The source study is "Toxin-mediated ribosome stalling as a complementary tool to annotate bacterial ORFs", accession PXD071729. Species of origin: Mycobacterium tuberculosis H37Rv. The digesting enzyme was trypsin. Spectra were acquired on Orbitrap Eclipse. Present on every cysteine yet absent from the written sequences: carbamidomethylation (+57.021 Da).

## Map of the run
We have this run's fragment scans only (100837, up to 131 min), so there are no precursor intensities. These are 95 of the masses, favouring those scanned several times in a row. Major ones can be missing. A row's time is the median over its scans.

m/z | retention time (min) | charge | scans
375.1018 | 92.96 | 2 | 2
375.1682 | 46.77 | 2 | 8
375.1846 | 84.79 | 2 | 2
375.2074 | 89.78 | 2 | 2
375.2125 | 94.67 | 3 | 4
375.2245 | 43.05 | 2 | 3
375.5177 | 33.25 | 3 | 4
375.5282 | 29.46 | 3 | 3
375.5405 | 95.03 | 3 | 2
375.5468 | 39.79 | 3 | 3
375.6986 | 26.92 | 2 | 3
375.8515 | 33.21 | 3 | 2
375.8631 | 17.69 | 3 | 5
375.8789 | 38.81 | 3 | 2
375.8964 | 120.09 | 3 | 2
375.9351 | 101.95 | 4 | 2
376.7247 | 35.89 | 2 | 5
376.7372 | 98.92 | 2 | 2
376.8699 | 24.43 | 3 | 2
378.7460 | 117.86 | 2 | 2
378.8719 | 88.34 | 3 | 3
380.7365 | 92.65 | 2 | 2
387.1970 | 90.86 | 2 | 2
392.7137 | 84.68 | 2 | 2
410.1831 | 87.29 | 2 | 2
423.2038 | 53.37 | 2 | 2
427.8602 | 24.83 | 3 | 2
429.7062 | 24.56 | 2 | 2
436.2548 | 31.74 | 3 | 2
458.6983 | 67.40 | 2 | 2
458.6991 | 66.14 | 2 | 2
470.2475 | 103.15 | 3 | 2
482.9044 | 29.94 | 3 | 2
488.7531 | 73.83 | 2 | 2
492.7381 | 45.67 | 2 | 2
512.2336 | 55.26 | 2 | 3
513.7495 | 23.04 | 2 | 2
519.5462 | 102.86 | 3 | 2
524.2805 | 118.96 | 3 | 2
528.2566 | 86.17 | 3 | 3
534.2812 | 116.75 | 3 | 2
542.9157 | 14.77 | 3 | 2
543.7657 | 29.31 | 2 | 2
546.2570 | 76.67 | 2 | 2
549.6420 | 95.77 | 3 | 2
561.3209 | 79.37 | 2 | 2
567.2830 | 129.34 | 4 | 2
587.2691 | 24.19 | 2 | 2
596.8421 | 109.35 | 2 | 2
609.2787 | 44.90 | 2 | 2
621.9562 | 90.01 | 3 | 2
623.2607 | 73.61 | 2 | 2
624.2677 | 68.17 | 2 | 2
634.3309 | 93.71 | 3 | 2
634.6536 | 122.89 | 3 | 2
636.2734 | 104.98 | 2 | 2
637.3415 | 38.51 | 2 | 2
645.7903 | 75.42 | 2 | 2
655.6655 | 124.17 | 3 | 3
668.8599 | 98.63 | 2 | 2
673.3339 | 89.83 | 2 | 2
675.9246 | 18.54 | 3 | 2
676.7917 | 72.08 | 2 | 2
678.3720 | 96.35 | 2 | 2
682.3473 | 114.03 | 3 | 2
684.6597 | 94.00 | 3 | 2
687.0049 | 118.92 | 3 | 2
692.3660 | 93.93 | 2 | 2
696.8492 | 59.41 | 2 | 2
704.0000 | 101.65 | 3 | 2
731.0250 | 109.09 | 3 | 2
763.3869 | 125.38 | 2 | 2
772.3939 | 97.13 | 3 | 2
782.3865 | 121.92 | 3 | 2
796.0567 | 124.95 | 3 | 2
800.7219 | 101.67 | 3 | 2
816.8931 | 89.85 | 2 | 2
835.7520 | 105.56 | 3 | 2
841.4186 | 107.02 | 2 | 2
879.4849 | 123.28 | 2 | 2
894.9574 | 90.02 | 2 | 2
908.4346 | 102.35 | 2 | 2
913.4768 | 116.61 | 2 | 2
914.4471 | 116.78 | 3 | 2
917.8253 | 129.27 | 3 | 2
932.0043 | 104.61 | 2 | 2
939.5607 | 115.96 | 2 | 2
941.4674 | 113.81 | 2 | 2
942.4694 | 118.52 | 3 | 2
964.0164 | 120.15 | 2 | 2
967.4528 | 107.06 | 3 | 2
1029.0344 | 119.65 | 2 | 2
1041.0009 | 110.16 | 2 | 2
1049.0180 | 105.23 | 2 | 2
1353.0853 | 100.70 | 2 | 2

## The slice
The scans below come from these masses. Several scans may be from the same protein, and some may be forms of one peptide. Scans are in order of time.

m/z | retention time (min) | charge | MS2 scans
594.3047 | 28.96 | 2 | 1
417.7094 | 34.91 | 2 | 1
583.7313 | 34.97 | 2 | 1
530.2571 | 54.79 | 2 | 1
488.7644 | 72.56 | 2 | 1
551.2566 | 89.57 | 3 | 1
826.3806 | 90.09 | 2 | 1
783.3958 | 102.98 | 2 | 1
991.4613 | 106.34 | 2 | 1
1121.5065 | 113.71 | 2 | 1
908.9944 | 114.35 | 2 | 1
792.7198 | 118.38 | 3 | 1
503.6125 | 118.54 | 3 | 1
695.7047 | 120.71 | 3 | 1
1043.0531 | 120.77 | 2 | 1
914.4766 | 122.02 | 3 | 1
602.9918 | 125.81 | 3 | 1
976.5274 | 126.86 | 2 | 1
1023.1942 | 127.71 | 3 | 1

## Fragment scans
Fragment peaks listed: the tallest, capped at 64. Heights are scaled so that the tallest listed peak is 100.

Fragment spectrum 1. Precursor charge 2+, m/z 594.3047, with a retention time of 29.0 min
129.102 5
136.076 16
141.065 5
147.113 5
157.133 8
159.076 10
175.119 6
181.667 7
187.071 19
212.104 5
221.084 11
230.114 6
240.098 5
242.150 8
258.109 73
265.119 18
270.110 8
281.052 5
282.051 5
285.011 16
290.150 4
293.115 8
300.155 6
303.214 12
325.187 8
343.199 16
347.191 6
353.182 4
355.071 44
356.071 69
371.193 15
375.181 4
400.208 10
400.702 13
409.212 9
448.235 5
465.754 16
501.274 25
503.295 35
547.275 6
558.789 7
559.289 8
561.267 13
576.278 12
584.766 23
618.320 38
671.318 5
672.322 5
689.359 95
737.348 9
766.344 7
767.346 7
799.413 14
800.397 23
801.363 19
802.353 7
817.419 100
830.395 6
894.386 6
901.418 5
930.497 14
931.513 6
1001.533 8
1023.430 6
Peak identities: 147.11 is y1 +K; 303.21 is y2 +R; 503.30 is y4 +AE; 618.32 is y5 +D; 689.36 is y6 +A; 817.42 is y7 +Q; 409.21 is y7^2+; 930.50 is y8 +L; 465.75 is y8^2+; 1001.53 is y9 +A; 501.27 is y9^2+; 558.79 is y10^2+ +D; 187.07 is b2 +AD; 258.11 is b3 +A; 371.19 is b4 +L; 129.10 is y1-H2O; 799.41 is y7-H2O; 800.40 is y7-NH3; 400.21 is y7-H2O^2+; 400.70 is y7-NH3^2+; 240.10 is b3-H2O; 353.18 is b4-H2O; 159.08 is a2; 230.11 is a3; 343.20 is a4; 242.15 is internal LQ; 300.16 is internal DAL; 559.29 is y10^2+ isotope
Top hit: ADALQADAERK, very strong
From: Cell wall synthesis protein Wag31 (wag31, P9WMU1)

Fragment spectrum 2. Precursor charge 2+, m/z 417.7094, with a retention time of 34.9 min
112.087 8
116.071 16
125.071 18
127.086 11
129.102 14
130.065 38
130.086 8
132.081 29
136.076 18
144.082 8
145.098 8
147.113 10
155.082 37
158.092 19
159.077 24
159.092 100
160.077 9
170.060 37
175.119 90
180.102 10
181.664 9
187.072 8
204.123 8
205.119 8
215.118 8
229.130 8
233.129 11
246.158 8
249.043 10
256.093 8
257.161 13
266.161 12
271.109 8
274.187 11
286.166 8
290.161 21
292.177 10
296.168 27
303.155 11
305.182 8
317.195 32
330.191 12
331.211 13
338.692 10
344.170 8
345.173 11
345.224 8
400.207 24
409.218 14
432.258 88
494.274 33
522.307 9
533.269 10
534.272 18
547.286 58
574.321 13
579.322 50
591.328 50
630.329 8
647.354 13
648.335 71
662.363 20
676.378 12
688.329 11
Peak identities: 175.12 is y1 +R; 274.19 is y2 +V; 345.22 is y3 +A; 432.26 is y4 +S; 547.29 is y5 +D; 648.34 is y6 +T; 158.09 is y1-NH3; 257.16 is y2-NH3; 630.33 is y6-H2O; 112.09 is R-NH3 immonium; 159.09 is W immonium
Top hit: WTDSAVR, very strong
From: Probable poly(A) polymerase PcnA (Polynucleotide adenylyltransferase) (NTP polymerase) (RNA adenylating enzyme) (Poly(A) polymerase) (pcnA, L7N672)

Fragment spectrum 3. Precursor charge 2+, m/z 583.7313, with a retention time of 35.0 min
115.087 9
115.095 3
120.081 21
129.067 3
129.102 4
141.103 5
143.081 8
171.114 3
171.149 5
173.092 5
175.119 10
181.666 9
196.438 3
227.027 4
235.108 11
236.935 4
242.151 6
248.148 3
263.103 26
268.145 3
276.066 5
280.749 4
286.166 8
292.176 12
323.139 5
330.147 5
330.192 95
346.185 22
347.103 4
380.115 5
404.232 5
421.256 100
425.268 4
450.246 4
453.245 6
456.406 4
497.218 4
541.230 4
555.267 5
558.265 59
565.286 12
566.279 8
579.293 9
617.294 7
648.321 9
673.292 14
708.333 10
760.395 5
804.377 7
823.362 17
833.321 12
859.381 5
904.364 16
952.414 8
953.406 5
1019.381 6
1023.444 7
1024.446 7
Peak identities: 175.12 is y1 +R; 346.19 is y3 +GN; 558.27 is y5 +PD; 673.29 is y6 +D; 833.32 is y7 +C; 904.36 is y8 +A; 1019.38 is y9 +D; 263.10 is b2 +FD; 235.11 is a2; 347.10 is internal DAC; 120.08 is F immonium
Top hit: FDACDPDGNR, very strong
From: Sphingomyelinase (spmT, P9WKQ1)
Probably co-isolated: AAAEDEEQFR/2 at m/z 583.26, with 143.08 is b2; 450.25 is y3; 579.29 is y4; 708.33 is y5; 823.36 is y6; 1023.44 is y8

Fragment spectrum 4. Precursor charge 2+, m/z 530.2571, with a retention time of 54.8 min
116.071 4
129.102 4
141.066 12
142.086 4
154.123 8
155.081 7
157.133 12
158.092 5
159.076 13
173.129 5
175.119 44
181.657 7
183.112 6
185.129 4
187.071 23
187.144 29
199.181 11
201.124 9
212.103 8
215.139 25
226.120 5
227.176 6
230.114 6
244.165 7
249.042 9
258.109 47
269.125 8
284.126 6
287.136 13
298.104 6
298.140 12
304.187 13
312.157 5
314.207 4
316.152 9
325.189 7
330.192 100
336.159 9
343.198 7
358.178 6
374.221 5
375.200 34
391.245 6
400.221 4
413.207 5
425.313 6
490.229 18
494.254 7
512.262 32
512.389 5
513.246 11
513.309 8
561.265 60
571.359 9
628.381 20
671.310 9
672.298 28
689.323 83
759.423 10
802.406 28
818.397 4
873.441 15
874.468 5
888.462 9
Compared with scan 1, this peptide measures about 128.10 Da lighter. Recurring here: scan 1's b2 and b3. Shifted by that mass: scan 1's y2 to 175.12 (y1 here), y4 to 375.20 (y3 here), y5 to 490.23 (y4 here), y6 to 561.27 (y5 here), y7 to 689.32 (y6 here).
Peak identities: 175.12 is y1 +R; 375.20 is y3 +AE; 490.23 is y4 +D; 561.27 is y5 +A; 689.32 is y6 +Q; 802.41 is y7 +L; 873.44 is y8 +A; 187.07 is b2 +AD; 258.11 is b3 +A; 158.09 is y1-NH3; 287.14 is y2-NH3; 671.31 is y6-H2O; 672.30 is y6-NH3; 336.16 is y6-H2O^2+; 159.08 is a2; 230.11 is a3; 157.13 is internal AL-CO; 185.13 is internal AL
Top hit: ADALQADAER, very strong
From: Cell wall synthesis protein Wag31 (wag31, P9WMU1)

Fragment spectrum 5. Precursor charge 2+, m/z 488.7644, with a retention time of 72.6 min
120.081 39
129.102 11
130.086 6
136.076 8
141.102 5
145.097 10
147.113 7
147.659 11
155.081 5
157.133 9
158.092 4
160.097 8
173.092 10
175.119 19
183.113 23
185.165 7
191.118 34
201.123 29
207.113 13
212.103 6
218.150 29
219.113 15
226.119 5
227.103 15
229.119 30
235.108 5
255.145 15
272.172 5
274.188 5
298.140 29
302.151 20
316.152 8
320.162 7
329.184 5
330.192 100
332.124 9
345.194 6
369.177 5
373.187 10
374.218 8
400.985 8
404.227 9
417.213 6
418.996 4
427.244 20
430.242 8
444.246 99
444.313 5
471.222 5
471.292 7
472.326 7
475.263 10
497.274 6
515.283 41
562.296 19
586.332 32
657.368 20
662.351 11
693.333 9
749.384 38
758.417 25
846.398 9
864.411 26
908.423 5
Peak identities: 175.12 is y1 +R; 272.17 is y2 +P; 430.24 is y4 +GT; 586.33 is y6 +VG; 657.37 is y7 +A; 329.18 is y7^2+; 758.42 is y8 +T; 219.11 is b2 +AF; 320.16 is b3 +T; 158.09 is y1-NH3; 255.15 is y2-NH3; 444.25 is y9-H2O^2+; 302.15 is b3-H2O; 373.19 is b4-H2O; 191.12 is a2; 120.08 is F immonium
Top hit: AFTAVGGTPR, very strong
From: Glutamate-1-semialdehyde 2,1-aminomutase (hemL, P9WMN9)
Probably co-isolated: LDSFAPEAK/2 at m/z 489.25, with 147.11 is y1; 218.15 is y2; 229.12 is b2; 316.15 is b3; 515.28 is y5; 662.35 is y6; 749.38 is y7; 864.41 is y8

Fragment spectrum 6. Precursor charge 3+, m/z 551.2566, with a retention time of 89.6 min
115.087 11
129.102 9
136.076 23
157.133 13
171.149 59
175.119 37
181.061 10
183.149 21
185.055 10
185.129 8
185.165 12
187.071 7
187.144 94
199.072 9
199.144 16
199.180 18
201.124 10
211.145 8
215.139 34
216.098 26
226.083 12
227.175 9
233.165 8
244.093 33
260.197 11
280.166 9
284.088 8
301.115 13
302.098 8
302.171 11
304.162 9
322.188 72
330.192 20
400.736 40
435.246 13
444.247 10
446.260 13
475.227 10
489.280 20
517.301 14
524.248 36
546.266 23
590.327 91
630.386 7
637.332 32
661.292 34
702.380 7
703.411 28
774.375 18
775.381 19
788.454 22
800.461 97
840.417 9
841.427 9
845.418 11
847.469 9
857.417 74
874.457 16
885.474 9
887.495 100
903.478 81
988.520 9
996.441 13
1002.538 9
Peak identities: 175.12 is y1 +R; 475.23 is y4 +NAD; 546.27 is y5 +A; 661.29 is y6 +D; 774.38 is y7 +L; 845.42 is y8 +A; 115.09 is a2; 136.08 is Y immonium
Top hit: AADDAVYTALDANADR, strong
From: Glutamate-1-semialdehyde 2,1-aminomutase (hemL, P9WMN9)
Probably co-isolated: TLSPITSVAGR/2 at m/z 551.32, with 215.14 is b2; 302.17 is b3; 489.28 is y5; 590.33 is y6; 703.41 is y7; 800.46 is y8; 887.50 is y9

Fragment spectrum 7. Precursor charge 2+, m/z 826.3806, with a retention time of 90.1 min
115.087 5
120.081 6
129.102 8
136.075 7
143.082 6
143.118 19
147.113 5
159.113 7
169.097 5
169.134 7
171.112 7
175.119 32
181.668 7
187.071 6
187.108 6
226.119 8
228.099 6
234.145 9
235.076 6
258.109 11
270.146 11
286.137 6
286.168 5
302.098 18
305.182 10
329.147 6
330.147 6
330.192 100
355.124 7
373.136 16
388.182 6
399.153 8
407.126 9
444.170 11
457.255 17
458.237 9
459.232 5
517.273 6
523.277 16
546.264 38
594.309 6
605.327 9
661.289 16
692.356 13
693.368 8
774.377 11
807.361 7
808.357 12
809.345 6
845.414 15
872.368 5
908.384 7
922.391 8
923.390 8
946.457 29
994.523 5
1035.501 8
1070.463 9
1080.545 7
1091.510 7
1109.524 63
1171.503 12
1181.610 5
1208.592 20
The same neutral mass as scan 6, at another charge. Shared peaks include scan 6's y1, y5, y6, y7 and y8.
Peak identities: 175.12 is y1 +R; 546.26 is y5; 661.29 is y6 +D; 774.38 is y7 +L; 845.41 is y8 +A; 946.46 is y9 +T; 1109.52 is y10 +Y; 1208.59 is y11 +V; 143.08 is b2 +AA; 258.11 is b3 +D; 373.14 is b4 +D; 444.17 is b5 +A; 807.36 is b8 +VYT; 1091.51 is y10-H2O; 355.12 is b4-H2O; 115.09 is a2; 302.10 is internal ADD; 136.08 is Y immonium
Top hit: AADDAVYTALDANADR, very strong
From: Glutamate-1-semialdehyde 2,1-aminomutase (hemL, P9WMN9)
Probably co-isolated: M(+15.99)SGDLSSNVTVSVTSSTISSNVASK/3 at m/z 825.40, with 147.11 is y1; 234.15 is y2; 235.08 is b2; 305.18 is y3; 407.13 is b4; 605.33 is y6; 692.36 is y7; 1181.61 is y12

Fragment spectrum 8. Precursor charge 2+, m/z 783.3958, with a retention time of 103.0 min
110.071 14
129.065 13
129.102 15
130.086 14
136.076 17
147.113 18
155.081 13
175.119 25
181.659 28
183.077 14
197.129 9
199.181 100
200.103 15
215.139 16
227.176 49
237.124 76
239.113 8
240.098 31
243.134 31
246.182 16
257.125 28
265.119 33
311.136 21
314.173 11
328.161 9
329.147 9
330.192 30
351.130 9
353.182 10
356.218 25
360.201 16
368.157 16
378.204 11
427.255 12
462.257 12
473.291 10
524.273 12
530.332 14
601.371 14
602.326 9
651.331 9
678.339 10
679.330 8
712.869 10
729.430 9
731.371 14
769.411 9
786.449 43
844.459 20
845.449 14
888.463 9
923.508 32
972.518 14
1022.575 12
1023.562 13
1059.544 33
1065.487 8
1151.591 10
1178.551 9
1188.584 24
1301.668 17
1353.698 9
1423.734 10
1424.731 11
Peak identities: 175.12 is y1 +R; 360.20 is y3 +GQ; 473.29 is y4 +L; 602.33 is y5 +E; 731.37 is y6 +E; 844.46 is y7 +L; 972.52 is y8 +Q; 1059.54 is y9 +S; 1188.58 is y10 +E; 1301.67 is y11 +L; 651.33 is y11^2+; 265.12 is b2 +TY; 378.20 is b3 +L; 237.12 is a2; 136.08 is Y immonium
Top hit: TYLESQLEELGQR, very strong
From: Cell wall synthesis protein Wag31 (wag31, P9WMU1)
Probably co-isolated: LLEAQQQLANSEVHGQAGGGLVK/3 at m/z 783.08, with 147.11 is y1; 227.18 is b2; 246.18 is y2; 356.22 is b3; 427.26 is b4; 530.33 is y6; 601.37 is y7; 729.43 is y8; 786.45 is y9; 923.51 is y10; 1022.58 is y11; 1423.73 is y15

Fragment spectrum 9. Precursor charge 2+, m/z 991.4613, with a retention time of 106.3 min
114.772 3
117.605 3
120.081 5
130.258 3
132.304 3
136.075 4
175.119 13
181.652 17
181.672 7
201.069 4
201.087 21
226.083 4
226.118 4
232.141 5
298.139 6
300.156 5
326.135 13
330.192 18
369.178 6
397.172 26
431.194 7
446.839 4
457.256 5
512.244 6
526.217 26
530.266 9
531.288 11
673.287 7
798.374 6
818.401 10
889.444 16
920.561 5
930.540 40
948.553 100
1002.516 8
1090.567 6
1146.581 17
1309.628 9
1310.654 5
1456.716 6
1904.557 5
Peak identities: 175.12 is y1 +R; 232.14 is y2 +G; 531.29 is y5 +EAV; 818.40 is y8 +TAD; 889.44 is y9 +A; 1002.52 is y10 +I; 1146.58 is y12 +GS; 1309.63 is y13 +Y; 1456.72 is y14 +F; 326.14 is b3 +(-17.03)-QDV; 397.17 is b4 +A; 526.22 is b5 +E; 673.29 is b6 +F; 298.14 is a3; 369.18 is a4; 300.16 is internal VAE; 120.08 is F immonium; 136.08 is Y immonium
Top hit: (-17.03)-QDVAEFYGSIATADEAVGR, very strong
From: Probable sulfatase (atsG, Q6MX51)

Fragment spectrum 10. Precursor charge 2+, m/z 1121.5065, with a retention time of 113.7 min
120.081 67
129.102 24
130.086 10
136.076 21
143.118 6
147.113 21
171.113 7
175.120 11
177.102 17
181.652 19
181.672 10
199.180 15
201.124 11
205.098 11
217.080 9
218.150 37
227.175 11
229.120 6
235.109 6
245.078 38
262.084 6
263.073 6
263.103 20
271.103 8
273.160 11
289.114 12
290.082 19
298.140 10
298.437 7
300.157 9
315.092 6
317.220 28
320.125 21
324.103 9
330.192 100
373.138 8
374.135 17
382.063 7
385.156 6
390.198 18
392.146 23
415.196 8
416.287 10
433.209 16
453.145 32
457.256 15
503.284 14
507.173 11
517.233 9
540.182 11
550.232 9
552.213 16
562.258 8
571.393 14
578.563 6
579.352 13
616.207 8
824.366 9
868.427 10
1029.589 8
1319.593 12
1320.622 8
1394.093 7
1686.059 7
Peak identities: 147.11 is y1 +K; 218.15 is y2 +A; 317.22 is y3 +V; 416.29 is y4 +V; 579.35 is y5 +Y; 868.43 is y7 +CE; 1319.59 is y11; 171.11 is b2 +LG; 433.21 is b4 +FD; 562.26 is b5 +E; 129.10 is y1-H2O; 130.09 is y1-NH3; 201.12 is y2-NH3; 415.20 is b4-H2O; 143.12 is a2; 271.10 is internal SNS-H2O; 289.11 is internal SNS; 320.13 is internal GFD; 374.14 is internal FDE-H2O; 392.15 is internal FDE; 453.15 is internal YCE; 507.17 is internal DEFD; 552.21 is internal CEYV; 616.21 is internal YCEY; 120.08 is F immonium; 136.08 is Y immonium
Top hit: LGFDEFDVSNSYCEYVVAK, very strong
From: Probable sulfatase (atsG, Q6MX51)

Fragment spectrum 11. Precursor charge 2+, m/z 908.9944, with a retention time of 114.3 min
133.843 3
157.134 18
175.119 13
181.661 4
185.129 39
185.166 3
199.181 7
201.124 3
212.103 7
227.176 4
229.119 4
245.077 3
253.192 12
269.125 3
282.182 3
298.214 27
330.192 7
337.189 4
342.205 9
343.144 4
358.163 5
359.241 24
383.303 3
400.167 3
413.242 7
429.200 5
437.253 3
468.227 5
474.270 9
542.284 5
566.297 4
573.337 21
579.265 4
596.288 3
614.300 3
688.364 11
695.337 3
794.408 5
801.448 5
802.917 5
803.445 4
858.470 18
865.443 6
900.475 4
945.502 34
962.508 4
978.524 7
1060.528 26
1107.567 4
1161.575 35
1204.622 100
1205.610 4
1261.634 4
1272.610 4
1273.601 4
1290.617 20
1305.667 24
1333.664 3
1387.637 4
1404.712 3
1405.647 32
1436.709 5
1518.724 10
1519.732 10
Peak identities: 1205.61 is y11; 1333.66 is y12 +Q; 1404.71 is y13 +A; 802.92 is y15^2+ +SL; 201.12 is y2-NH3; 794.41 is y15-NH3^2+; 282.18 is b3-H2O; 185.17 is a2; 900.48 is precursor-NH3^2+
Top hit: VLSLAQDTADRLTNTAK, moderate
From: Cell wall synthesis protein Wag31 (wag31, P9WMU1), if the peptide is right
Probably co-isolated: IAILDETDSGLDVDALR/2 at m/z 908.47, with 175.12 is y1; 185.13 is b2; 298.21 is b3; 359.24 is y3; 474.27 is y4; 573.34 is y5; 688.36 is y6; 801.45 is y7; 858.47 is y8; 945.50 is y9; 1060.53 is y10; 1161.58 is y11; 1290.62 is y12; 1405.65 is y13; 1518.72 is y14

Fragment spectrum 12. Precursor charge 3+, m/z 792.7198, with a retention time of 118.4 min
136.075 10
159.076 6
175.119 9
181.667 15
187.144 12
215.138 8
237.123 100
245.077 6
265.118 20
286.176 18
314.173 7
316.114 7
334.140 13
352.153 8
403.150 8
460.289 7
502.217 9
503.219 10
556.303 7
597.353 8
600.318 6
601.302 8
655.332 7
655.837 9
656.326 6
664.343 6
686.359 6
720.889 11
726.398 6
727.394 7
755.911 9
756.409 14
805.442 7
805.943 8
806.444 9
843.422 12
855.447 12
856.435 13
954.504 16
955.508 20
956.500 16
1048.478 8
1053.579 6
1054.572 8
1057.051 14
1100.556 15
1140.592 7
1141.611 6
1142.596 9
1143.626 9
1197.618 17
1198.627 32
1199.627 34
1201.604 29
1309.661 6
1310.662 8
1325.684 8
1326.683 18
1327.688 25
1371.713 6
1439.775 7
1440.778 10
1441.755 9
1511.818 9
Peak identities: none
Top hit: no confident match

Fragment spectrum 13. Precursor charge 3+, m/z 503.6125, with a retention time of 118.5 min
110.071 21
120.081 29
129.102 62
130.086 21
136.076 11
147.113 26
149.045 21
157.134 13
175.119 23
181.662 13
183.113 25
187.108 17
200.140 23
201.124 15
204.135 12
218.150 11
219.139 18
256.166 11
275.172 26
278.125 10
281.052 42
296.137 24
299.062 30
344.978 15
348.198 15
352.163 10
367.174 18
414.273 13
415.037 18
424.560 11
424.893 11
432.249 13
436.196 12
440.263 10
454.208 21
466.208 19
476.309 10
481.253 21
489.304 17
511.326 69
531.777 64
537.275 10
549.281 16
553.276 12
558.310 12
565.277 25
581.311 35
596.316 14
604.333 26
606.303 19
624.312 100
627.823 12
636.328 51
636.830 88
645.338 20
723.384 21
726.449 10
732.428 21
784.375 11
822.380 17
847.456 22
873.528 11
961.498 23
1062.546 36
Peak identities: 147.11 is y1 +K; 204.14 is y2 +G; 414.27 is y4 +PI; 511.33 is y5 +P; 256.17 is y5^2+; 726.45 is y7 +SK; 873.53 is y8 +F; 432.25 is y12^3+; 352.16 is b3 +DVH; 466.21 is b4 +N; 565.28 is b5 +V; 129.10 is y1-H2O; 130.09 is y1-NH3; 187.11 is a2; 110.07 is H immonium; 120.08 is F immonium
Top hit: DVHNVAFSKPPIGK, very strong
From: Cell wall synthesis protein Wag31 (wag31, P9WMU1)

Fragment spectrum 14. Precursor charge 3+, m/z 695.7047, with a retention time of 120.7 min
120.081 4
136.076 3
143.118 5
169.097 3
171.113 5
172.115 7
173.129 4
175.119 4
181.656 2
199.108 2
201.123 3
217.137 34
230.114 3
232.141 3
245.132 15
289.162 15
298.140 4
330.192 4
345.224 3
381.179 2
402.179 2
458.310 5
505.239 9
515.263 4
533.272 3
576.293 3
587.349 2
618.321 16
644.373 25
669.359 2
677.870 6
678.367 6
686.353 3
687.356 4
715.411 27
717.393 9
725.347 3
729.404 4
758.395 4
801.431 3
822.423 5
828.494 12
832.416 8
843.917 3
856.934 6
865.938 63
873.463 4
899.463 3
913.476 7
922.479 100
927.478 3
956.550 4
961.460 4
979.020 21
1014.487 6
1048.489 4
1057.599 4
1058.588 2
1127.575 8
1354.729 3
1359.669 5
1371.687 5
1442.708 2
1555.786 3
Peak identities: 175.12 is y1 +R; 232.14 is y2 +G; 345.22 is y3 +I; 458.31 is y4 +I; 587.35 is y5 +E; 644.37 is y6 +G; 715.41 is y7 +A; 828.49 is y8 +L; 956.55 is y9 +Q; 1057.60 is y10 +T; 1354.73 is y13 +PAE; 677.87 is y13^2+; 171.11 is b2 +GL; 533.27 is b6; 899.46 is b10; 669.36 is y13-NH3^2+; 515.26 is b6-H2O; 143.12 is a2; 298.14 is internal PAE; 120.08 is F immonium; 678.37 is y13^2+ isotope
Top hit: GLSFGAPTPAETQLAGEIIGR, very strong
From: Glutamate-1-semialdehyde 2,1-aminomutase (hemL, P9WMN9)
Probably co-isolated: MLISQRPTLSEDVLTDNR/3 at m/z 696.70, with 245.13 is b2; 289.16 is y2; 505.24 is y4; 618.32 is y5; 717.39 is y6; 729.40 is b6; 832.42 is y7; 961.46 is y8; 1048.49 is y9; 1359.67 is y12; 1371.69 is b12

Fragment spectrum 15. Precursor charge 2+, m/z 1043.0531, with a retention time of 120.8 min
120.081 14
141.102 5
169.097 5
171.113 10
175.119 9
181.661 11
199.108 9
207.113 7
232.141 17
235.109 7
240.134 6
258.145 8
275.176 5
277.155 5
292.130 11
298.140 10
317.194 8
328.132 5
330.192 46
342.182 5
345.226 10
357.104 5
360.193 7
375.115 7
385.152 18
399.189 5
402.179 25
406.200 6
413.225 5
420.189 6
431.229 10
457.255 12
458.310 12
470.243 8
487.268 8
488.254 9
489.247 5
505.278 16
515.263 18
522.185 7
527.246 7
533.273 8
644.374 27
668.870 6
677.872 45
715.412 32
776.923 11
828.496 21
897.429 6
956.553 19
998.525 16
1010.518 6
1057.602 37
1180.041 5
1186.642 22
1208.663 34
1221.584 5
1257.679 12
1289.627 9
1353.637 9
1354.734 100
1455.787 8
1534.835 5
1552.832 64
The same neutral mass as scan 14, at another charge and at about the same time. Shared peaks include that scan's y4, y6, y7, y8, y9, y10, y13 and y13^2+.
Peak identities: 175.12 is y1 +R; 232.14 is y2 +G; 345.23 is y3 +I; 458.31 is y4 +I; 644.37 is y6 +GE; 715.41 is y7 +A; 828.50 is y8 +L; 956.55 is y9 +Q; 1057.60 is y10 +T; 1186.64 is y11 +E; 1257.68 is y12 +A; 1354.73 is y13 +P; 677.87 is y13^2+; 1455.79 is y14 +T; 1552.83 is y15 +P; 776.92 is y15^2+; 171.11 is b2 +GL; 258.15 is b3 +S; 533.27 is b6 +FGA; 668.87 is y13-H2O^2+; 1534.84 is y15-H2O; 240.13 is b3-H2O; 515.26 is b6-H2O; 505.28 is a6; 141.10 is internal AP-CO; 169.10 is internal AP; 199.11 is internal PT; 207.11 is internal SF-CO; 235.11 is internal SF; 292.13 is internal SFG; 298.14 is internal PAE; 399.19 is internal TPAE; 527.25 is internal PAETQ; 120.08 is F immonium
Top hit: GLSFGAPTPAETQLAGEIIGR, very strong
From: Glutamate-1-semialdehyde 2,1-aminomutase (hemL, P9WMN9)
Probably co-isolated: DGSDFVFM(+15.99)DSQDYEQHPLPEALVGDAAR/3 at m/z 1042.47, with 317.19 is y3; 375.12 is b4; 522.19 is b5; 998.53 is y10; 1208.66 is y12

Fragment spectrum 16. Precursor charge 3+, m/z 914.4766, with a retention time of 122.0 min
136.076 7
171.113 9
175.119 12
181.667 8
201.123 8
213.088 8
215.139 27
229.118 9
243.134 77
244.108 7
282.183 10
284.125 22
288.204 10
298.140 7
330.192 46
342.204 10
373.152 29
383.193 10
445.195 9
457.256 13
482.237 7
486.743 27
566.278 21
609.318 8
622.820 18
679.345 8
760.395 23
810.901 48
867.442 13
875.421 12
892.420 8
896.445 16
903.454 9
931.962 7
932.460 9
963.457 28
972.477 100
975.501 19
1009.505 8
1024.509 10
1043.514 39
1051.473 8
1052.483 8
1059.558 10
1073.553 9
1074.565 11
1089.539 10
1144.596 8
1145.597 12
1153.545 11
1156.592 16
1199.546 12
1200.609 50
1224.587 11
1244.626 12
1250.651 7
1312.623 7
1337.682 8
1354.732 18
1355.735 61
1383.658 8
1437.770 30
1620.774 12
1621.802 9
Peak identities: 175.12 is y1 +R; 760.40 is y7; 875.42 is y8 +D; 972.48 is y9 +P; 486.74 is y9^2+; 1043.51 is y10 +A; 1156.59 is y11 +L; 1437.77 is y14 +PAL; 1200.61 is y24^2+; 243.13 is b2 +LE; 342.20 is b3 +V; 215.14 is a2; 282.18 is internal PAL; 284.13 is internal PAD; 383.19 is internal VPAD
Top hit: LEVPADVEGVSHAPALLAPDTENAAVR, strong
From: Probable sulfatase (atsG, Q6MX51)
Probably co-isolated: WGEVPIAVAAVTNDDLR/2 at m/z 913.48, with 244.11 is b2; 288.20 is y2; 373.15 is b3; 903.45 is y8; 1073.55 is y10; 1144.60 is y11; 1354.73 is y13

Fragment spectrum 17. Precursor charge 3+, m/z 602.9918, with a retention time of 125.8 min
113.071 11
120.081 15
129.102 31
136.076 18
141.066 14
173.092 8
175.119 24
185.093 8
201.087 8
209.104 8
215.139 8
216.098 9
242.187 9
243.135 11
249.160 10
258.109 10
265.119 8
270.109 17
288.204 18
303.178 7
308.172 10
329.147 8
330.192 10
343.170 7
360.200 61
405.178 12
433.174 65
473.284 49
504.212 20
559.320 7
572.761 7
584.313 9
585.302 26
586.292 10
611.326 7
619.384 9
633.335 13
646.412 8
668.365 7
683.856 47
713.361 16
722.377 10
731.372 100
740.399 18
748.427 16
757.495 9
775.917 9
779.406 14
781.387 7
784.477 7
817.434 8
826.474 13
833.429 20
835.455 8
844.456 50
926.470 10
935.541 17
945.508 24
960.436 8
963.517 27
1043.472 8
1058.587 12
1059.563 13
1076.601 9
Relative to scan 8, this peptide measures about 241.18 Da heavier. The peaks in common include scan 8's y1, y3, y4, y6 and y7. Shifted by that mass: scan 8's b3 to 619.38 (b5 here).
Peak identities: 175.12 is y1 +R; 303.18 is y2 +Q; 360.20 is y3 +G; 473.28 is y4 +L; 731.37 is y6 +EE; 844.46 is y7 +L; 242.19 is b2 +LK; 619.38 is b5 +TYL; 748.43 is b6 +E; 835.46 is b7 +S; 963.52 is b8 +Q; 1076.60 is b9 +L; 343.17 is y3-NH3; 584.31 is y5-H2O; 585.30 is y5-NH3; 713.36 is y6-H2O; 945.51 is b8-H2O; 1058.59 is b9-H2O; 215.14 is internal LE-CO; 216.10 is internal SQ; 243.14 is internal LE; 265.12 is internal TY; 136.08 is Y immonium
Top hit: LKTYLESQLEELGQR, very strong
From: Cell wall synthesis protein Wag31 (wag31, P9WMU1)

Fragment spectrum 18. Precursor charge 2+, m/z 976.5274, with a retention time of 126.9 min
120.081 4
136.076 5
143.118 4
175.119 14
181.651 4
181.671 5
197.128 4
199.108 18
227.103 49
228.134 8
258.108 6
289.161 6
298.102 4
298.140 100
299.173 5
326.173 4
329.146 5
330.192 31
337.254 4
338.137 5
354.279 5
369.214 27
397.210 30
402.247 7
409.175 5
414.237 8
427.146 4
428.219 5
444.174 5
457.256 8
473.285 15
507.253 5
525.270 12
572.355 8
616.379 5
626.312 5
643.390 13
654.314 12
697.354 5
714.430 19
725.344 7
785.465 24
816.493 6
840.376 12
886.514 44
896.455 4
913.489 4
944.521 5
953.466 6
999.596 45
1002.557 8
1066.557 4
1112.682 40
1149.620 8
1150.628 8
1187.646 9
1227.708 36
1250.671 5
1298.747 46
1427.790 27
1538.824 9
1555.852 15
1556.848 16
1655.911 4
Peak identities: 175.12 is y1 +R; 289.16 is y2 +N; 402.25 is y3 +L; 473.29 is y4 +A; 572.36 is y5 +V; 643.39 is y6 +A; 714.43 is y7 +A; 785.47 is y8 +A; 886.51 is y9 +T; 999.60 is y10 +L; 1112.68 is y11 +L; 1227.71 is y12 +D; 1298.75 is y13 +A; 1427.79 is y14 +E; 1555.85 is y15 +Q; 227.10 is b2 +PE; 298.14 is b3 +A; 397.21 is b4 +V; 525.27 is b5 +Q; 654.31 is b6 +E; 725.34 is b7 +A; 840.38 is b8 +D; 953.47 is b9 +L; 1066.56 is b10 +L; 1538.82 is y15-NH3; 507.25 is b5-H2O; 199.11 is a2; 369.21 is a4; 626.31 is a6; 697.35 is a7; 228.13 is internal VQ; 258.11 is internal QE; 299.17 is internal AVQ; 329.15 is internal QEA; 428.22 is internal EAVQ; 444.17 is internal QEAD; 1556.85 is y15 isotope
Top hit: PEAVQEADLLTAAAVALNR, very strong
From: Probable poly(A) polymerase PcnA (Polynucleotide adenylyltransferase) (NTP polymerase) (RNA adenylating enzyme) (Poly(A) polymerase) (pcnA, L7N672)

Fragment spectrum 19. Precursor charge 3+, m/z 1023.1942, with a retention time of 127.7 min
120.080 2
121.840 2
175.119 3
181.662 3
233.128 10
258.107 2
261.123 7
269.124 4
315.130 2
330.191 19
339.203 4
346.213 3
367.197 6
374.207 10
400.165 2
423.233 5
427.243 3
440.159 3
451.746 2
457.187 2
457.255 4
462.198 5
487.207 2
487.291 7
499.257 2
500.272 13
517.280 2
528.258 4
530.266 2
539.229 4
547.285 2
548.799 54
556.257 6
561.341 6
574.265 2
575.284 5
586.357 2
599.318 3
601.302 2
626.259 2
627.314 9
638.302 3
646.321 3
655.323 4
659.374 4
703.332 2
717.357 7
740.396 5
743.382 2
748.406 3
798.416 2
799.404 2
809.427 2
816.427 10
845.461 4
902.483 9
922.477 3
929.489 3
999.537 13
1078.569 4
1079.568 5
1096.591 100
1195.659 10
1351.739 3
Peak identities: 175.12 is y1 +R; 748.41 is y7; 845.46 is y8 +P; 423.23 is y8^2+; 902.48 is y9 +G; 451.75 is y9^2+; 999.54 is y10 +P; 500.27 is y10^2+; 1096.59 is y11 +P; 548.80 is y11^2+; 1195.66 is y12 +V; 1351.74 is y14 +GV; 462.20 is b4; 575.28 is b5 +I; 646.32 is b6 +A; 717.36 is b7 +A; 816.43 is b8 +V; 1079.57 is y11-NH3; 798.42 is b8-H2O; 799.40 is b8-NH3; 547.29 is a5; 258.11 is internal EQ; 269.12 is internal PGN; 315.13 is internal GEQ; 400.17 is internal PGNM; 457.19 is internal PGNMG; 556.26 is internal PGNMGV; 120.08 is F immonium
Top hit: FGEQIAAVITEASPGNMGVVPPGPGFNAALR, strong
From: Glutamate-1-semialdehyde 2,1-aminomutase (hemL, P9WMN9)

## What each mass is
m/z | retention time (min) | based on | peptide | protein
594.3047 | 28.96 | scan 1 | ADALQADAERK | wag31
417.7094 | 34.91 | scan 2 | WTDSAVR | pcnA
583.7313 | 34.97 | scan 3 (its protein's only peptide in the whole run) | FDACDPDGNR | spmT (rests on one peptide)
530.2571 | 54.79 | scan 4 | ADALQADAER | wag31
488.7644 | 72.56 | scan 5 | AFTAVGGTPR | hemL
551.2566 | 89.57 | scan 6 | AADDAVYTALDANADR | hemL
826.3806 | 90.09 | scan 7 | AADDAVYTALDANADR | hemL
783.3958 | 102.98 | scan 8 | TYLESQLEELGQR | wag31
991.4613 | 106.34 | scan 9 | (-17.03)-QDVAEFYGSIATADEAVGR | atsG
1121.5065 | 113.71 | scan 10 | LGFDEFDVSNSYCEYVVAK | atsG
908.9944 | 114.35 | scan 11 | VLSLAQDTADRLTNTAK (uncertain) | wag31, if the peptide is right
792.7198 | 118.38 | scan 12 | unassigned | -
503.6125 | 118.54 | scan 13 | DVHNVAFSKPPIGK | wag31
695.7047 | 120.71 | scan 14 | GLSFGAPTPAETQLAGEIIGR | hemL
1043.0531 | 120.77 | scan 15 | GLSFGAPTPAETQLAGEIIGR | hemL
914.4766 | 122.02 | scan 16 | LEVPADVEGVSHAPALLAPDTENAAVR | atsG
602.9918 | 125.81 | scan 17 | LKTYLESQLEELGQR | wag31
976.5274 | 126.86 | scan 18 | PEAVQEADLLTAAAVALNR | pcnA
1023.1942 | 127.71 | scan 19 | FGEQIAAVITEASPGNMGVVPPGPGFNAALR | hemL

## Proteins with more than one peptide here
- Scans 1, 4, 8, 13 and 17: 5 peptides of Cell wall synthesis protein Wag31 (wag31, P9WMU1). These scans cover residues 7-20, 180-190 and 223-237 of its 260 residues. Scan 11 may belong here too.
- Scans 2 and 18: 2 peptides of Probable poly(A) polymerase PcnA (Polynucleotide adenylyltransferase) (NTP polymerase) (RNA adenylating enzyme) (Poly(A) polymerase) (pcnA, L7N672). These scans cover residues 2-20 and 362-368 of its 480 residues.
- Scans 5, 6, 7, 14, 15 and 19: 4 peptides of Glutamate-1-semialdehyde 2,1-aminomutase (hemL, P9WMN9). These scans cover residues 39-48, 96-116, 226-256 and 346-361 of its 462 residues.
- Scans 9, 10 and 16: 3 peptides of Probable sulfatase (atsG, Q6MX51). These scans cover residues 119-137, 194-212 and 288-314 of its 465 residues.